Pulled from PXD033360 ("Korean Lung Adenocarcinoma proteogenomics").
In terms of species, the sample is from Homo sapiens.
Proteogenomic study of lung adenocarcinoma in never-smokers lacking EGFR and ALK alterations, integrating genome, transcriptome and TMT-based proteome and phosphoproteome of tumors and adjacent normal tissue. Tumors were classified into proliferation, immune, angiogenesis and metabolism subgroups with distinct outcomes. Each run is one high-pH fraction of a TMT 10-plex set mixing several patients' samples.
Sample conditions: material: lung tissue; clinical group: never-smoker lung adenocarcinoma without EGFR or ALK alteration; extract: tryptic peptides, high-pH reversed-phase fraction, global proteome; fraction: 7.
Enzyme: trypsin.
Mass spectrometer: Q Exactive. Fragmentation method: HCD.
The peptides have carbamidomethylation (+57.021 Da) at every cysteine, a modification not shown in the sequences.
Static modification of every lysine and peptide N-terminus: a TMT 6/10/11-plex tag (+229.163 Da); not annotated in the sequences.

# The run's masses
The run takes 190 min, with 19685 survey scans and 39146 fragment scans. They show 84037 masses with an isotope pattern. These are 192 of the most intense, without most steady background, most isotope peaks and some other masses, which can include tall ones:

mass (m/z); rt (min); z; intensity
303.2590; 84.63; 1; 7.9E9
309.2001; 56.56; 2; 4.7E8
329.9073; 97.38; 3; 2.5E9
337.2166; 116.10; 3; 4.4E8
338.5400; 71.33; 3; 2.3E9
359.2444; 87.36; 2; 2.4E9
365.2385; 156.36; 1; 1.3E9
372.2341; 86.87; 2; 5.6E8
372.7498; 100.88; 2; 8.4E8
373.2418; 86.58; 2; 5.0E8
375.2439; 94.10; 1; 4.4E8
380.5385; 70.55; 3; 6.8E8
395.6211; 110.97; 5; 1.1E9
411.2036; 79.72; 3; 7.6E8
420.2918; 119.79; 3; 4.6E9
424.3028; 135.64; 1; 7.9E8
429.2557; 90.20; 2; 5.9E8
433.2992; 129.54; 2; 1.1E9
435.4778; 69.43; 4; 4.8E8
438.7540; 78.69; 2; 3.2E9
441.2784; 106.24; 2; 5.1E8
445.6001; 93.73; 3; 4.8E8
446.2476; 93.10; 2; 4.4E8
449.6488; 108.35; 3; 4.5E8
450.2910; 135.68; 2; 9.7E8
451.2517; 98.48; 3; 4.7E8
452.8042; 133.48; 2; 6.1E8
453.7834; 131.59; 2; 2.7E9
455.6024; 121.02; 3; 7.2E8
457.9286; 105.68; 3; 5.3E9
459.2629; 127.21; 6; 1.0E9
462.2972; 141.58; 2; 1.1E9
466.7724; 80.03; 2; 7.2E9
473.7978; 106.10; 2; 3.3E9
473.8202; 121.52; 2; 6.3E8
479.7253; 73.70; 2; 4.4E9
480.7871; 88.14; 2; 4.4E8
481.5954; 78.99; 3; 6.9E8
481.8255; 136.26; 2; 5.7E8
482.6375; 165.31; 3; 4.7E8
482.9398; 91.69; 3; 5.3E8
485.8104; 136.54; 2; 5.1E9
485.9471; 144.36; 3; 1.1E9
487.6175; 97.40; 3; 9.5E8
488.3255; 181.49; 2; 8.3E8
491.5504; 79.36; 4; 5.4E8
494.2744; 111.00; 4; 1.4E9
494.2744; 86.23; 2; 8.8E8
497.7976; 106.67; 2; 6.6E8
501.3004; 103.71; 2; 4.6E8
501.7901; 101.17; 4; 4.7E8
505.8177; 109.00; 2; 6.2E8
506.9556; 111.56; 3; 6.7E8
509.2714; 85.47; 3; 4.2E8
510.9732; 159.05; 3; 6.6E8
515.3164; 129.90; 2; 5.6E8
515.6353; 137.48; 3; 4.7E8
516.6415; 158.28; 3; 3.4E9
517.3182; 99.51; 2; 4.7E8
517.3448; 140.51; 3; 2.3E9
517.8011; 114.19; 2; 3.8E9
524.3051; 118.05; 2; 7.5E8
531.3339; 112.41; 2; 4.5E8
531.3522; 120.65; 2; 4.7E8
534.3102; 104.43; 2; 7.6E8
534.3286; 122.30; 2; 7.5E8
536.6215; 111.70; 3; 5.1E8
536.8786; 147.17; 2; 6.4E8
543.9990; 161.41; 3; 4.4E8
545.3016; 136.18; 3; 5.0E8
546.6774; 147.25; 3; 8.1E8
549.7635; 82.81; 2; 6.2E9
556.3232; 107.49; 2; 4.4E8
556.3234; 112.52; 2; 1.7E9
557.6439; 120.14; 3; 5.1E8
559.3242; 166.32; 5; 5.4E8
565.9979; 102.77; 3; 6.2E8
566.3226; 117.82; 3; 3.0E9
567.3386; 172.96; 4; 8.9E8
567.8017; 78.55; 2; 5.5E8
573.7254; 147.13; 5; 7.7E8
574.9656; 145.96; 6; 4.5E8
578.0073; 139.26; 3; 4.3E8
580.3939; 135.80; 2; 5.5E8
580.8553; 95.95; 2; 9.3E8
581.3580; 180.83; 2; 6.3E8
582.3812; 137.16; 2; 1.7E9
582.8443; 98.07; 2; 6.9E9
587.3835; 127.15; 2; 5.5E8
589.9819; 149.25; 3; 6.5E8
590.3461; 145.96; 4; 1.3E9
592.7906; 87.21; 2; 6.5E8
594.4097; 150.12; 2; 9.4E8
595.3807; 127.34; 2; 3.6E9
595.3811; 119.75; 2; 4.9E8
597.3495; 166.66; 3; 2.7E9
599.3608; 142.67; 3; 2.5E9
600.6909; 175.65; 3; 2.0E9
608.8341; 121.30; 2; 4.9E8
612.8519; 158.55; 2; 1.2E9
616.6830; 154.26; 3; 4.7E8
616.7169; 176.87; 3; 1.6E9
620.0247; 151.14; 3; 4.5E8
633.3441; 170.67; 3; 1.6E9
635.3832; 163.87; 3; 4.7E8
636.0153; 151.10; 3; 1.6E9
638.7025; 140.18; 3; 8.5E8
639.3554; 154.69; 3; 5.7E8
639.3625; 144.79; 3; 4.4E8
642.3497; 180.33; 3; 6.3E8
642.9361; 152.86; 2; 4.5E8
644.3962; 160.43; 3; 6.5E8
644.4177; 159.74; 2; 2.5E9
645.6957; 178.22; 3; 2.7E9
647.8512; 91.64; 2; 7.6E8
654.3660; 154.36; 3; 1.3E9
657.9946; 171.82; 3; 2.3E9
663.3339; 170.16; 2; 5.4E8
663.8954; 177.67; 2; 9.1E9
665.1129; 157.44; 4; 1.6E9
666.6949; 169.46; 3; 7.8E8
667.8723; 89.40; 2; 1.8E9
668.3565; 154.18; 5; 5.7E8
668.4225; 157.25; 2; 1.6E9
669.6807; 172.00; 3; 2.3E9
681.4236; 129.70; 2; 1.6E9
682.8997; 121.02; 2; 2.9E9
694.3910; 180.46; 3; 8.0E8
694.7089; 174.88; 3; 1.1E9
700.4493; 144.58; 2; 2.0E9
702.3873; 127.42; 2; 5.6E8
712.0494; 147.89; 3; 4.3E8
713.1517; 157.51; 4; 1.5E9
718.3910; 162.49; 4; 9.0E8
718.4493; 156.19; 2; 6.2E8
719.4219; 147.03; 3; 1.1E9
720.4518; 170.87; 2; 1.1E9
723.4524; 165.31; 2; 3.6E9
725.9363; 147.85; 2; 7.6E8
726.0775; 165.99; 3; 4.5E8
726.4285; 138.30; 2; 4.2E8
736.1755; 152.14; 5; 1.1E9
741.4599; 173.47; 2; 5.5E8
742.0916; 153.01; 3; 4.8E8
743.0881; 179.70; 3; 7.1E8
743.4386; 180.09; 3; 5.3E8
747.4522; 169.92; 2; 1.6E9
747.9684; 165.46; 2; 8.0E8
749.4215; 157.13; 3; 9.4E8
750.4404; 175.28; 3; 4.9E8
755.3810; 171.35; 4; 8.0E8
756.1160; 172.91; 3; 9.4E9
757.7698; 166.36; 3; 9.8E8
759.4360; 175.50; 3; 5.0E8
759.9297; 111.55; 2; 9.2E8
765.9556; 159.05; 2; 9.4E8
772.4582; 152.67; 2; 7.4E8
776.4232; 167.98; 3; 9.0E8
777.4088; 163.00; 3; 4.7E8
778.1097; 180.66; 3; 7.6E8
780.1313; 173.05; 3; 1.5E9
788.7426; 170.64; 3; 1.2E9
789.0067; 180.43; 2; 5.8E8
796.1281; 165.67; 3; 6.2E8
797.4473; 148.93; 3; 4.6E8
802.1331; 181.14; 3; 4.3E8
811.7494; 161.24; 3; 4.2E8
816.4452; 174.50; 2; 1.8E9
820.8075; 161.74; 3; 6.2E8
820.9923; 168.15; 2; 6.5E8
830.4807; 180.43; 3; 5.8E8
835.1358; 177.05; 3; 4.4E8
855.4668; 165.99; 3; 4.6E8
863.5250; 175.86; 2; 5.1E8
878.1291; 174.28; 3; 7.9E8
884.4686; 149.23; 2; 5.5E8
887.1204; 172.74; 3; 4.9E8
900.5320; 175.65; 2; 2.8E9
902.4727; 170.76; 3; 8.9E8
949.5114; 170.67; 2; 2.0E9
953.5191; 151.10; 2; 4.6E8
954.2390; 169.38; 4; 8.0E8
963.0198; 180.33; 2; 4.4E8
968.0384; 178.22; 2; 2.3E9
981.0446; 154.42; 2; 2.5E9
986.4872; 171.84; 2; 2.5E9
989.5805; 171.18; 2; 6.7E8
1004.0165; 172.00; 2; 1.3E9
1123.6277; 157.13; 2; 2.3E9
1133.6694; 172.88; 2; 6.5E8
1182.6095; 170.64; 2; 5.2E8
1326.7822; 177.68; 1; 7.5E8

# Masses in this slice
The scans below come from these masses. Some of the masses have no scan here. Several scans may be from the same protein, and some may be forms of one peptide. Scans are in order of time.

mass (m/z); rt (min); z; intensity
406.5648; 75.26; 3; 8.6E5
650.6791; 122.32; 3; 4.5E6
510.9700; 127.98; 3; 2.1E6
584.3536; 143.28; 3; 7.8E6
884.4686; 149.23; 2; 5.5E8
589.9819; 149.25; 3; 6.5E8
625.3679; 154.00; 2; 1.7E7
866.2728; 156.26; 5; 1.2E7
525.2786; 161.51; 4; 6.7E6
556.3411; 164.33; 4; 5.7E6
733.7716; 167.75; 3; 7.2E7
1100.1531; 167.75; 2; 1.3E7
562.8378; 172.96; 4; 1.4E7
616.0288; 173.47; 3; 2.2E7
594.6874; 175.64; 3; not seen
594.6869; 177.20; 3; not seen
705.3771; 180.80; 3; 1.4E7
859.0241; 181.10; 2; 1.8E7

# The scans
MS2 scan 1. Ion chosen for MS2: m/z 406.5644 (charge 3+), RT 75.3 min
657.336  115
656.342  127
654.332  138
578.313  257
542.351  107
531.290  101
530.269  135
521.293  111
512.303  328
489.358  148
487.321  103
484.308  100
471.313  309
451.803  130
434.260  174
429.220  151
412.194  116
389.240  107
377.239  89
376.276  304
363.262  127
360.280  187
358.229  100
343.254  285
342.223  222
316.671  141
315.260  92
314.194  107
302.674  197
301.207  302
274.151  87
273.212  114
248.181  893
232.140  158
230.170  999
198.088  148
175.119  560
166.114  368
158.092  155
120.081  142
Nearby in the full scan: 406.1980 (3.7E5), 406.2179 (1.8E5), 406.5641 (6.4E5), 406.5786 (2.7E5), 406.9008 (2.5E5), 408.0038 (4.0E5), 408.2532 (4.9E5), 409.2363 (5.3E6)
Proposed peptides: none found

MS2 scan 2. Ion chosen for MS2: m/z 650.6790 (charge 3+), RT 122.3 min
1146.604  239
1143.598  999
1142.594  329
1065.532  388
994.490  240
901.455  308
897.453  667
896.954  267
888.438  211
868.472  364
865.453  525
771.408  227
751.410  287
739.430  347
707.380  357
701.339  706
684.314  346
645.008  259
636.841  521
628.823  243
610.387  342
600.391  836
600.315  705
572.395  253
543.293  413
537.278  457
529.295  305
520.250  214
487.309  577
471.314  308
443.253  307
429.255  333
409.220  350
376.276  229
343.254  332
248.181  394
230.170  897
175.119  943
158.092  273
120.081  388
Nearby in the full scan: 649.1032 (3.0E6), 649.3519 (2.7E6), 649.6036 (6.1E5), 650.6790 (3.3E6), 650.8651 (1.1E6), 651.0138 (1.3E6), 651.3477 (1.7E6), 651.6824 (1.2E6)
Proposed peptides:
  LQREEAENTLQSFR [0.99]
Fragment assignments: 175.119 = y1, 409.220 = y3, 537.278 = y4, 751.410 = y6, 865.453 = y7, 994.490 = y8, 1065.532 = y9, 343.254 = b1, 471.314 = b2, 443.253 = b5^2+, 543.293 = b7^2+, 600.315 = b8^2+, 707.380 = b10^2+, 771.408 = b11^2+, 158.092 = y1-NH3, 520.250 = y4-NH3, 610.387 = b3-NH3, 739.430 = b4-NH3, 868.472 = b5-NH3, 645.008 = prec-NH3^3+, 120.081 = imm(F), 230.170 = intact tag

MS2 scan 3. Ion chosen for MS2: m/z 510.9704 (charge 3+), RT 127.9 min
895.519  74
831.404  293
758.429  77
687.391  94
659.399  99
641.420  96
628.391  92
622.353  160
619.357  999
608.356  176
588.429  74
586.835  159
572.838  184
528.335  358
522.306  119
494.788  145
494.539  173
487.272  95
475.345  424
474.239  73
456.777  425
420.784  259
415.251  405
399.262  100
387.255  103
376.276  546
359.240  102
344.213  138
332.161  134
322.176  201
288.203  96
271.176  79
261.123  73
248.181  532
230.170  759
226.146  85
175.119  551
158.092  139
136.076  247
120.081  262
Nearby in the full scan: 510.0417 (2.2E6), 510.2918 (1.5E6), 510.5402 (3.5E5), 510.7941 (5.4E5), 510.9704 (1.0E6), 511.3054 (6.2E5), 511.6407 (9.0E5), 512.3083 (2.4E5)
Proposed peptides:
  NALLRDPYALR [0.99]
Fragment assignments: 175.119 = y1, 288.203 = y2, 359.240 = y3, 522.306 = y4, 619.357 = y5, 344.213 = b1, 415.251 = b2, 528.335 = b3, 641.420 = b4, 399.262 = b5^2+, 456.777 = b6^2+, 586.835 = b8^2+, 622.353 = b9^2+, 158.092 = y1-NH3, 271.176 = y2-NH3, 895.519 = b6-NH3, 387.255 = a2, 261.123 = internal PY, 332.161 = internal PYA, 136.076 = imm(Y), 230.170 = intact tag

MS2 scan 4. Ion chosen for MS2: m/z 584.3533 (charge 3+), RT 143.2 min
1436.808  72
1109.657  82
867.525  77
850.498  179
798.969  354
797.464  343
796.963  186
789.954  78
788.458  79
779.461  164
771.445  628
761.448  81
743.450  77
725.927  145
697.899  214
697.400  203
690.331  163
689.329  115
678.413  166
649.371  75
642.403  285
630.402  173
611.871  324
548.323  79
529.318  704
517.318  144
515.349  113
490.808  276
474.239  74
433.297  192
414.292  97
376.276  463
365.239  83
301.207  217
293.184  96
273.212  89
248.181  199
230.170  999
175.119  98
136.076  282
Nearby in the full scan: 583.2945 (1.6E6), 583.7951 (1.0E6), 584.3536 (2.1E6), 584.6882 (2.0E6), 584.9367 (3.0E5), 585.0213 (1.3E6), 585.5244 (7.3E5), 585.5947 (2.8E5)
Proposed peptides:
  ALDIEIATYRK [0.99]
Fragment assignments: 376.276 = y1, 867.525 = y5, 490.808 = y6^2+, 1109.657 = y7, 611.871 = y8^2+, 725.927 = y10^2+, 301.207 = b1, 414.292 = b2, 529.318 = b3, 642.403 = b4, 771.445 = b5, 515.349 = y2-NH3, 678.413 = y3-NH3, 779.461 = y4-NH3, 850.498 = y5-NH3, 273.212 = a1, 743.450 = a5, 136.076 = imm(Y), 230.170 = intact tag

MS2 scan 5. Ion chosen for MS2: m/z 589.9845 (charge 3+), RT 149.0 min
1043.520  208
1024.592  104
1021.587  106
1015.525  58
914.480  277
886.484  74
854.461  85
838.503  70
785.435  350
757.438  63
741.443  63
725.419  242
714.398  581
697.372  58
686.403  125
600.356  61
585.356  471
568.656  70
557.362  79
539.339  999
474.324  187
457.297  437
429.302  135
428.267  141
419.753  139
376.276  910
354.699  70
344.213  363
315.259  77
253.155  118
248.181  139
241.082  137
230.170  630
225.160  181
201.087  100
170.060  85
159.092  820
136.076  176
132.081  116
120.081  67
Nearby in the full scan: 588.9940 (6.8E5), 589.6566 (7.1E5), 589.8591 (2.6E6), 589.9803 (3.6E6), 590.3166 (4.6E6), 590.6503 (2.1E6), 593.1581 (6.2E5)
Proposed peptides:
  NLQEAEEWYK [0.99]
Fragment assignments: 376.276 = y1, 539.339 = y2, 725.419 = y3, 854.461 = y4, 344.213 = b1, 457.297 = b2, 585.356 = b3, 714.398 = b4, 785.435 = b5, 914.480 = b6, 1043.520 = b7, 354.699 = y3-NH3^2+, 697.372 = b4-NH3, 429.302 = a2, 557.362 = a3, 686.403 = a4, 757.438 = a5, 886.484 = a6, 1015.525 = a7, 201.087 = internal EA, 136.076 = imm(Y), 159.092 = imm(W), 230.170 = intact tag

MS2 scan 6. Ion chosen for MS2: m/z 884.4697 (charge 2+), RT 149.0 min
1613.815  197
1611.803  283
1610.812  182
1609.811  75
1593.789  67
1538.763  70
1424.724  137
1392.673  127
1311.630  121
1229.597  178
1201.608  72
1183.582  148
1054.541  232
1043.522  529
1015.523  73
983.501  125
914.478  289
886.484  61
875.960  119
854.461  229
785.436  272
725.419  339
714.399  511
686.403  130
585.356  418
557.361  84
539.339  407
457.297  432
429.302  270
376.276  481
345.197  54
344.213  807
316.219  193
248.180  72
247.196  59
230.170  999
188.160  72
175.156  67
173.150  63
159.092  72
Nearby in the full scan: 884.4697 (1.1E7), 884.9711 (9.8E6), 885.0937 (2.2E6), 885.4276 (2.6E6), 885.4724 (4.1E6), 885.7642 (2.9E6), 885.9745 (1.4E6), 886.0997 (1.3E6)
Same neutral mass as scan 5, in a different charge state and at about the same time. Shared peaks include that scan's b4, b5, b6, b7, y1, y2, y3 and y4.
Proposed peptides:
  NLQEAEEWYK [0.99]
Fragment assignments: 376.276 = y1, 539.339 = y2, 725.419 = y3, 854.461 = y4, 983.501 = y5, 1054.541 = y6, 1183.582 = y7, 1424.724 = y9, 344.213 = b1, 457.297 = b2, 585.356 = b3, 714.399 = b4, 785.436 = b5, 914.478 = b6, 1043.522 = b7, 1229.597 = b8, 1392.673 = b9, 316.219 = a1, 429.302 = a2, 557.361 = a3, 686.403 = a4, 886.484 = a6, 1015.523 = a7, 1201.608 = a8, 875.960 = prec-NH3^2+, 159.092 = imm(W), 230.170 = intact tag

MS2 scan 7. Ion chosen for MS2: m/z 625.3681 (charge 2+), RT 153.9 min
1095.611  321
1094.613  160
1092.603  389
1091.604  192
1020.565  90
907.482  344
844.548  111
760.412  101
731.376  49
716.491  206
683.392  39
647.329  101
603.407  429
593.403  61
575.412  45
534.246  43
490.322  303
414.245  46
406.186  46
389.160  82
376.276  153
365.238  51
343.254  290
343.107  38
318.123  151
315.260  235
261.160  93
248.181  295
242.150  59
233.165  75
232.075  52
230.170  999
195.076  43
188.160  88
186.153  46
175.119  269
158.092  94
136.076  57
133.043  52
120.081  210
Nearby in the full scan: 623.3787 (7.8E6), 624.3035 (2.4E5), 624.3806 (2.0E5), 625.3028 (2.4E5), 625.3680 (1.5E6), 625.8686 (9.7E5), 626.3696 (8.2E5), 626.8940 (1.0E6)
Proposed peptides:
  LFIIQACR [0.85]
  IFIIQACR [0.10]
I/L variants: identical fragment masses.
Fragment assignments, assuming the first: 175.119 = y1, 406.186 = y3, 534.246 = y4, 647.329 = y5, 760.412 = y6, 907.482 = y7, 343.254 = b1, 490.322 = b2, 603.407 = b3, 716.491 = b4, 844.548 = b5, 158.092 = y1-NH3, 318.123 = y2-NH3, 389.160 = y3-NH3, 315.260 = a1, 575.412 = a3, 232.075 = internal AC, 233.165 = internal FI-CO, 242.150 = internal IQ, 261.160 = internal FI, 120.081 = imm(F), 133.043 = imm(C(cam)), 230.170 = intact tag

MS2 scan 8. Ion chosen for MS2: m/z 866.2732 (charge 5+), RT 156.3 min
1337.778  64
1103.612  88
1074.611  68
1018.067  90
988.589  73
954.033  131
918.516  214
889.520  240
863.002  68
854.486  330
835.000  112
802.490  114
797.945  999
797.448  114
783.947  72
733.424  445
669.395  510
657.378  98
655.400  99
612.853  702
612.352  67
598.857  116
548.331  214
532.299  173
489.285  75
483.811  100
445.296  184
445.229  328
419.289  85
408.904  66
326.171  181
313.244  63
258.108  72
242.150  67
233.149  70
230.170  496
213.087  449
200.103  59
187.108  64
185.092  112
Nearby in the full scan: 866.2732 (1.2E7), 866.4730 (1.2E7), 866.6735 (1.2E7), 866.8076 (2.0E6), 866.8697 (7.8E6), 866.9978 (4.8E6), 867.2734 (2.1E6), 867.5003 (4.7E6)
Proposed peptides:
  KLHEEEIQELQAQIQEQHVQIDVDVSKPDLT [0.99]
Fragment assignments: 233.149 = y2, 445.229 = y4, 802.490 = y5, 889.520 = y6, 988.589 = y7, 1103.612 = y8, 419.289 = b3^2+, 483.811 = b4^2+, 548.331 = b5^2+, 612.853 = b6^2+, 408.904 = b6^3+, 1337.778 = b7, 669.395 = b7^2+, 733.424 = b8^2+, 489.285 = b8^3+, 797.945 = b9^2+, 532.299 = b9^3+, 854.486 = b10^2+, 918.516 = b11^2+, 954.033 = b12^2+, 1018.067 = b13^2+, 1074.611 = b14^2+, 185.092 = internal PD-CO, 187.108 = internal VS, 200.103 = internal QA, 213.087 = internal PD, 242.150 = internal IQ, 258.108 = internal QE, 326.171 = internal PDL, 445.296 = internal SK, 657.378 = internal SKPD, 230.170 = intact tag

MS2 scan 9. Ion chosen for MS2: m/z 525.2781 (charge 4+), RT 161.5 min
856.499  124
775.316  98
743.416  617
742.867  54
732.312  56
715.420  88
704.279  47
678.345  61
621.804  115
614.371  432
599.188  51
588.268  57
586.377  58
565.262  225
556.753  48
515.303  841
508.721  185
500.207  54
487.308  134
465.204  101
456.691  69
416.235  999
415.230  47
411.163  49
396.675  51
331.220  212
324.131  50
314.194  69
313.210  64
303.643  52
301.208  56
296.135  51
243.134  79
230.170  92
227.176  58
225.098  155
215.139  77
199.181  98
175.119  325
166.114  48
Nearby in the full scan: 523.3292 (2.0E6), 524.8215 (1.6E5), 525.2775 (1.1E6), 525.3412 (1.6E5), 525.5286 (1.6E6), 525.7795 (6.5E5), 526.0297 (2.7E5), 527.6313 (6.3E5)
Proposed peptides:
  ADVVELLLSHADCDRR [0.99]
Fragment assignments: 175.119 = y1, 331.220 = y2, 166.114 = y2^2+, 303.643 = y4^2+, 396.675 = y6^2+, 465.204 = y7^2+, 508.721 = y8^2+, 565.262 = y9^2+, 621.804 = y10^2+, 678.345 = y11^2+, 742.867 = y12^2+, 301.208 = b1, 416.235 = b2, 515.303 = b3, 614.371 = b4, 743.416 = b5, 856.499 = b6, 313.210 = y2-H2O, 314.194 = y2-NH3, 588.268 = y4-H2O, 704.279 = y5-NH3, 775.316 = y6-NH3, 456.691 = y7-NH3^2+, 500.207 = y8-NH3^2+, 556.753 = y9-NH3^2+, 487.308 = a3, 586.377 = a4, 715.420 = a5, 199.181 = internal LL-CO, 215.139 = internal EL-CO, 225.098 = internal SH, 227.176 = internal LL, 243.134 = internal EL, 296.135 = internal SHA, 324.131 = internal HAD, 411.163 = internal SHAD, 230.170 = intact tag

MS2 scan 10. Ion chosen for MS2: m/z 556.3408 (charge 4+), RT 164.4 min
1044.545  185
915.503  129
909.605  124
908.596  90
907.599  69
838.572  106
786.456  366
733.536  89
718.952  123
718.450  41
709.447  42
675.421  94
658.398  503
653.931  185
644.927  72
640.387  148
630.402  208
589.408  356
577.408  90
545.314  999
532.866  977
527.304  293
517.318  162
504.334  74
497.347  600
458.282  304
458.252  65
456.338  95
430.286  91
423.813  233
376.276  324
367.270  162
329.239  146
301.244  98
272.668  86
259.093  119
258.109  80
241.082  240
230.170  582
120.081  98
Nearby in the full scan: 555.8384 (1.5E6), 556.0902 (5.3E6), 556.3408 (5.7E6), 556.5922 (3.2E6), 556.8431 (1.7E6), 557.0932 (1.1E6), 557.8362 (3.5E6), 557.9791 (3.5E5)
Proposed peptides:
  VESLQEEIAFLKK via the M+1 peak [0.99]
Fragment assignments: 376.276 = y1, 733.536 = y2, 367.270 = y2^2+, 423.813 = y3^2+, 497.347 = y4^2+, 532.866 = y5^2+, 589.408 = y6^2+, 653.931 = y7^2+, 718.450 = y8^2+, 329.239 = b1, 458.282 = b2, 545.314 = b3, 658.398 = b4, 786.456 = b5, 915.503 = b6, 1044.545 = b7, 644.927 = y7-H2O^2+, 709.447 = y8-H2O^2+, 527.304 = b3-H2O, 640.387 = b4-H2O, 301.244 = a1, 430.286 = a2, 517.318 = a3, 630.402 = a4, 241.082 = internal EE-H2O, 258.109 = internal QE, 259.093 = internal EE, 120.081 = imm(F), 230.170 = intact tag, 718.952 = y8^2+ M+1

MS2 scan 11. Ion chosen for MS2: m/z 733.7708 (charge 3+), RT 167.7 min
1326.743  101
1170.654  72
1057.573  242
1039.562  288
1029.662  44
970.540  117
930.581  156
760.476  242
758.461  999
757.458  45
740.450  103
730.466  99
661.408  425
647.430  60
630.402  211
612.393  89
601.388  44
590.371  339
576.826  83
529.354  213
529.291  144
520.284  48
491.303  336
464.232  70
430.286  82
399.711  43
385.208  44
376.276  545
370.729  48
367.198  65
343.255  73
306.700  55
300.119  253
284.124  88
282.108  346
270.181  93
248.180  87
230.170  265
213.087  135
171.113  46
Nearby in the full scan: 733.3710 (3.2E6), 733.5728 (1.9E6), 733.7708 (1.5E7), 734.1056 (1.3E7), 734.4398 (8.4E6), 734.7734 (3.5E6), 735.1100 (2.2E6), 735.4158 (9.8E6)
Proposed peptides:
  ISVTQPDSIVGIVAVDK [0.99]
Fragment assignments: 376.276 = y1, 491.303 = y2, 590.371 = y3, 661.408 = y4, 760.476 = y5, 930.581 = y7, 343.255 = b1, 430.286 = b2, 529.354 = b3, 630.402 = b4, 758.461 = b5, 970.540 = b7, 1057.573 = b8, 1170.654 = b9, 1326.743 = b11, 612.393 = b4-H2O, 740.450 = b5-H2O, 1039.562 = b8-H2O, 730.466 = a5, 171.113 = internal GI, 213.087 = internal PD, 270.181 = internal IVG, 282.108 = internal PDS-H2O, 300.119 = internal PDS, 385.208 = internal VAVD, 230.170 = intact tag

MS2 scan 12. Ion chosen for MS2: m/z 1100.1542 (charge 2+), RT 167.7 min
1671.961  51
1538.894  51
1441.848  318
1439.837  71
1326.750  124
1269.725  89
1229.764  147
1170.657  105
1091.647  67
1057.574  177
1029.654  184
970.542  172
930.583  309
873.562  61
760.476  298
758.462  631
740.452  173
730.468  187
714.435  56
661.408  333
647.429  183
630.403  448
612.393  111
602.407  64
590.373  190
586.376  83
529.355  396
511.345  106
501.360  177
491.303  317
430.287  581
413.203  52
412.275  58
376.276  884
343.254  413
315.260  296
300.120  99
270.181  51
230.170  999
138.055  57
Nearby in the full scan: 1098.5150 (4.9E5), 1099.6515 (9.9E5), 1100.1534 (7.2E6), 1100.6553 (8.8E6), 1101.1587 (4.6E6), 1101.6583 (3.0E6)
Same neutral mass as scan 11, at another charge and at about the same time. Recurring here: that scan's b9, b11, y1, y2, y3, y4, y5 and y7.
Proposed peptides:
  ISVTQPDSIVGIVAVDK [0.99]
Fragment assignments: 376.276 = y1, 491.303 = y2, 590.373 = y3, 661.408 = y4, 760.476 = y5, 873.562 = y6, 930.583 = y7, 1029.654 = y8, 1229.764 = y10, 1441.848 = y12, 343.254 = b1, 430.287 = b2, 529.355 = b3, 630.403 = b4, 758.462 = b5, 970.542 = b7, 1057.574 = b8, 1170.657 = b9, 1269.725 = b10, 1326.750 = b11, 1439.837 = b12, 1538.894 = b13, 412.275 = b2-H2O, 511.345 = b3-H2O, 612.393 = b4-H2O, 740.452 = b5-H2O, 315.260 = a1, 501.360 = a3, 602.407 = a4, 730.468 = a5, 1091.647 = prec-NH3^2+, 270.181 = internal IVG, 300.120 = internal PDS, 413.203 = internal PDSI, 230.170 = intact tag

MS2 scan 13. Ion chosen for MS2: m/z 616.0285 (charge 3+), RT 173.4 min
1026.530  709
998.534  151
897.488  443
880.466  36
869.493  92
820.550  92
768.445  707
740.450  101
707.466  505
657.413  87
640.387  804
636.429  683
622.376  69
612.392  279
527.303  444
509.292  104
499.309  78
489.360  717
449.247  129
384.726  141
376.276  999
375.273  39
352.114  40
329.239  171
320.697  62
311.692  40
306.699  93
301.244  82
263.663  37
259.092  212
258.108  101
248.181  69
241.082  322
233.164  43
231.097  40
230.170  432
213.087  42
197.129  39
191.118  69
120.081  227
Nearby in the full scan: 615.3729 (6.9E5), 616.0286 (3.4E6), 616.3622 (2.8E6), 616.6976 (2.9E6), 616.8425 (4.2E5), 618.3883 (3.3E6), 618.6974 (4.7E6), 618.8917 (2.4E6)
Proposed peptides:
  VES(-h2o)LQEEIAFLK [0.55]
  VE(-h2o)SLQEEIAFLK [0.35]
Positional isomers that this scan does not fully resolve.
Fragment assignments, assuming the first: 376.276 = y1, 489.360 = y2, 636.429 = y3, 707.466 = y4, 820.550 = y5, 329.239 = b1, 527.303 = b3, 640.387 = b4, 768.445 = b5, 897.488 = b6, 1026.530 = b7, 509.292 = b3-H2O, 622.376 = b4-H2O, 880.466 = b6-NH3, 301.244 = a1, 499.309 = a3, 612.392 = a4, 740.450 = a5, 869.493 = a6, 998.534 = a7, 231.097 = internal EE-CO, 241.082 = internal EE-H2O, 258.108 = internal QE, 259.092 = internal EE, 120.081 = imm(F), 230.170 = intact tag

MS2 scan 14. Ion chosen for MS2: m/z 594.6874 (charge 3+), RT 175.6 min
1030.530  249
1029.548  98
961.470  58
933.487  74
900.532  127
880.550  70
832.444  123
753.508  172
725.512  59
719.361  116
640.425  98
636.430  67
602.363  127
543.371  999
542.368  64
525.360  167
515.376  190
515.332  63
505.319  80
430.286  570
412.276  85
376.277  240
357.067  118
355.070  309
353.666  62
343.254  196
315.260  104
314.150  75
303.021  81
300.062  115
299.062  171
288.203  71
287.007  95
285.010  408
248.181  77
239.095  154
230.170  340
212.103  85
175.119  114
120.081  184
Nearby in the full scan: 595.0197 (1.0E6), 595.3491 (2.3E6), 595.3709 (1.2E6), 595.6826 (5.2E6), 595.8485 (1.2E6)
Proposed peptides:
  ISLPLPNFS(-h2o)SLNLR [0.75]
Fragment assignments: 175.119 = y1, 288.203 = y2, 515.332 = y4, 602.363 = y5, 1029.548 = y9, 343.254 = b1, 430.286 = b2, 543.371 = b3, 640.425 = b4, 753.508 = b5, 412.276 = b2-H2O, 525.360 = b3-H2O, 315.260 = a1, 515.376 = a3, 725.512 = a5, 212.103 = internal PN, 120.081 = imm(F), 230.170 = intact tag

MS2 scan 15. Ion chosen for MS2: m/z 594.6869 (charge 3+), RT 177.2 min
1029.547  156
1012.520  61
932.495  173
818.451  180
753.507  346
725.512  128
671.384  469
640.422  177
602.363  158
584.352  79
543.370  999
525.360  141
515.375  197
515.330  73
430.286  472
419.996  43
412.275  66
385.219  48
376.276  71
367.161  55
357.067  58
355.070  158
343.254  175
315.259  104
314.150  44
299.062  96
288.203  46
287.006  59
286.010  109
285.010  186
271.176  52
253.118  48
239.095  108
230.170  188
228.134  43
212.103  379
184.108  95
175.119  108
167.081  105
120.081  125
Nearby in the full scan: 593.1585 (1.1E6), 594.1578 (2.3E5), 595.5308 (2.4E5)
Proposed peptides:
  ISLPLPNFS(-h2o)SLNLR [0.70]
  ISLPLPNFSS(-h2o)LNLR [0.20]
Positional isomers that this scan does not fully resolve.
Fragment assignments, assuming the first: 175.119 = y1, 288.203 = y2, 515.330 = y4, 602.363 = y5, 671.384 = y6, 818.451 = y7, 932.495 = y8, 1029.547 = y9, 343.254 = b1, 430.286 = b2, 543.370 = b3, 640.422 = b4, 753.507 = b5, 271.176 = y2-NH3, 385.219 = y3-NH3, 584.352 = y5-H2O, 1012.520 = y9-NH3, 412.275 = b2-H2O, 525.360 = b3-H2O, 315.259 = a1, 515.375 = a3, 725.512 = a5, 184.108 = internal PN-CO, 212.103 = internal PN, 228.134 = internal LN, 120.081 = imm(F), 230.170 = intact tag

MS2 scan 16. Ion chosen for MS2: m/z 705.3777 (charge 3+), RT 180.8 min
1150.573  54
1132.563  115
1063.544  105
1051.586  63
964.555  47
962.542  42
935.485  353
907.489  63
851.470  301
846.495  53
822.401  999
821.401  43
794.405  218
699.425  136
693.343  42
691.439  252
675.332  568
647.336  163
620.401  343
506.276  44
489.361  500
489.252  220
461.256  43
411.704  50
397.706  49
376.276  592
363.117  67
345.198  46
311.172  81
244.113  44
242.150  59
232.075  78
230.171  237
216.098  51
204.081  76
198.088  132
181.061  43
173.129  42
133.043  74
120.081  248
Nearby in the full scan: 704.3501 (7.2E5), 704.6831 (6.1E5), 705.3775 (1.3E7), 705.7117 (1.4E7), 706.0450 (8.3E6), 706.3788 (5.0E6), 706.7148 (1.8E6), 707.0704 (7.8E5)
Proposed peptides:
  DGSWFIQSLCAMLK [0.99]
Fragment assignments: 376.276 = y1, 489.361 = y2, 620.401 = y3, 691.439 = y4, 851.470 = y5, 964.555 = y6, 1051.586 = y7, 345.198 = b1, 489.252 = b3, 675.332 = b4, 822.401 = b5, 935.485 = b6, 1063.544 = b7, 1150.573 = b8, 1132.563 = b8-H2O, 461.256 = a3, 647.336 = a4, 794.405 = a5, 907.489 = a6, 198.088 = internal QS-H2O, 204.081 = internal CA-CO, 216.098 = internal QS, 232.075 = internal CA, 242.150 = internal IQ, 363.117 = internal CAM, 120.081 = imm(F), 133.043 = imm(C(cam)), 230.171 = intact tag

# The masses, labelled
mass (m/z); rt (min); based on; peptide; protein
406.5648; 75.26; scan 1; unlabelled; -
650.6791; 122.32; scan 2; LQREEAENTLQSFR; VIM
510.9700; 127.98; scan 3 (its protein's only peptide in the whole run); NALLRDPYALR; PHKG2 (rests on one peptide)
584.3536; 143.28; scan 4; ALDIEIATYRK; VIM (or a close relative)
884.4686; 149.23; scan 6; NLQEAEEWYK; VIM (or a close relative)
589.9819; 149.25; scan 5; NLQEAEEWYK; VIM (or a close relative)
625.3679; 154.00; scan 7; LFIIQACR; CASP3 (or a close relative)
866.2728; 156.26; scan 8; KLHEEEIQELQAQIQEQHVQIDVDVSKPDLT; VIM
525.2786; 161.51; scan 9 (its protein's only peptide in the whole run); ADVVELLLSHADCDRR; FEM1B (rests on one peptide)
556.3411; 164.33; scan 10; VESLQEEIAFLKK via the M+1 peak; VIM
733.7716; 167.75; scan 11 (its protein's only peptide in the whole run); ISVTQPDSIVGIVAVDK; CD109 (rests on one peptide)
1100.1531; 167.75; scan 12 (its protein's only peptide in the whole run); ISVTQPDSIVGIVAVDK; CD109 (rests on one peptide)
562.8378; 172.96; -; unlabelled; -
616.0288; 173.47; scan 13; VES(-h2o)LQEEIAFLK (site uncertain); VIM
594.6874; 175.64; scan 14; ISLPLPNFS(-h2o)SLNLR (uncertain); VIM, if the peptide is right
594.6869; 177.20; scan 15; ISLPLPNFS(-h2o)SLNLR (site uncertain); VIM
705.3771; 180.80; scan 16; DGSWFIQSLCAMLK; CASP3
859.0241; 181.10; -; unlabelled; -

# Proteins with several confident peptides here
- Scans 2, 4, 5, 6, 8, 10, 13 and 15: 7 peptides of Vimentin (VIM, P08670). These scans cover residues 194-207, 224-266, 283-292, 392-402 and 411-424 of its 466 residues. 2 of the peptides could also come from a close relative. Scan 14 may belong here too.
- Scans 7 and 16: 2 peptides of Caspase-3 (CASP3, P42574). These scans cover residues 157-164 and 211-224 of its 277 residues. 1 of the peptides could also come from a close relative.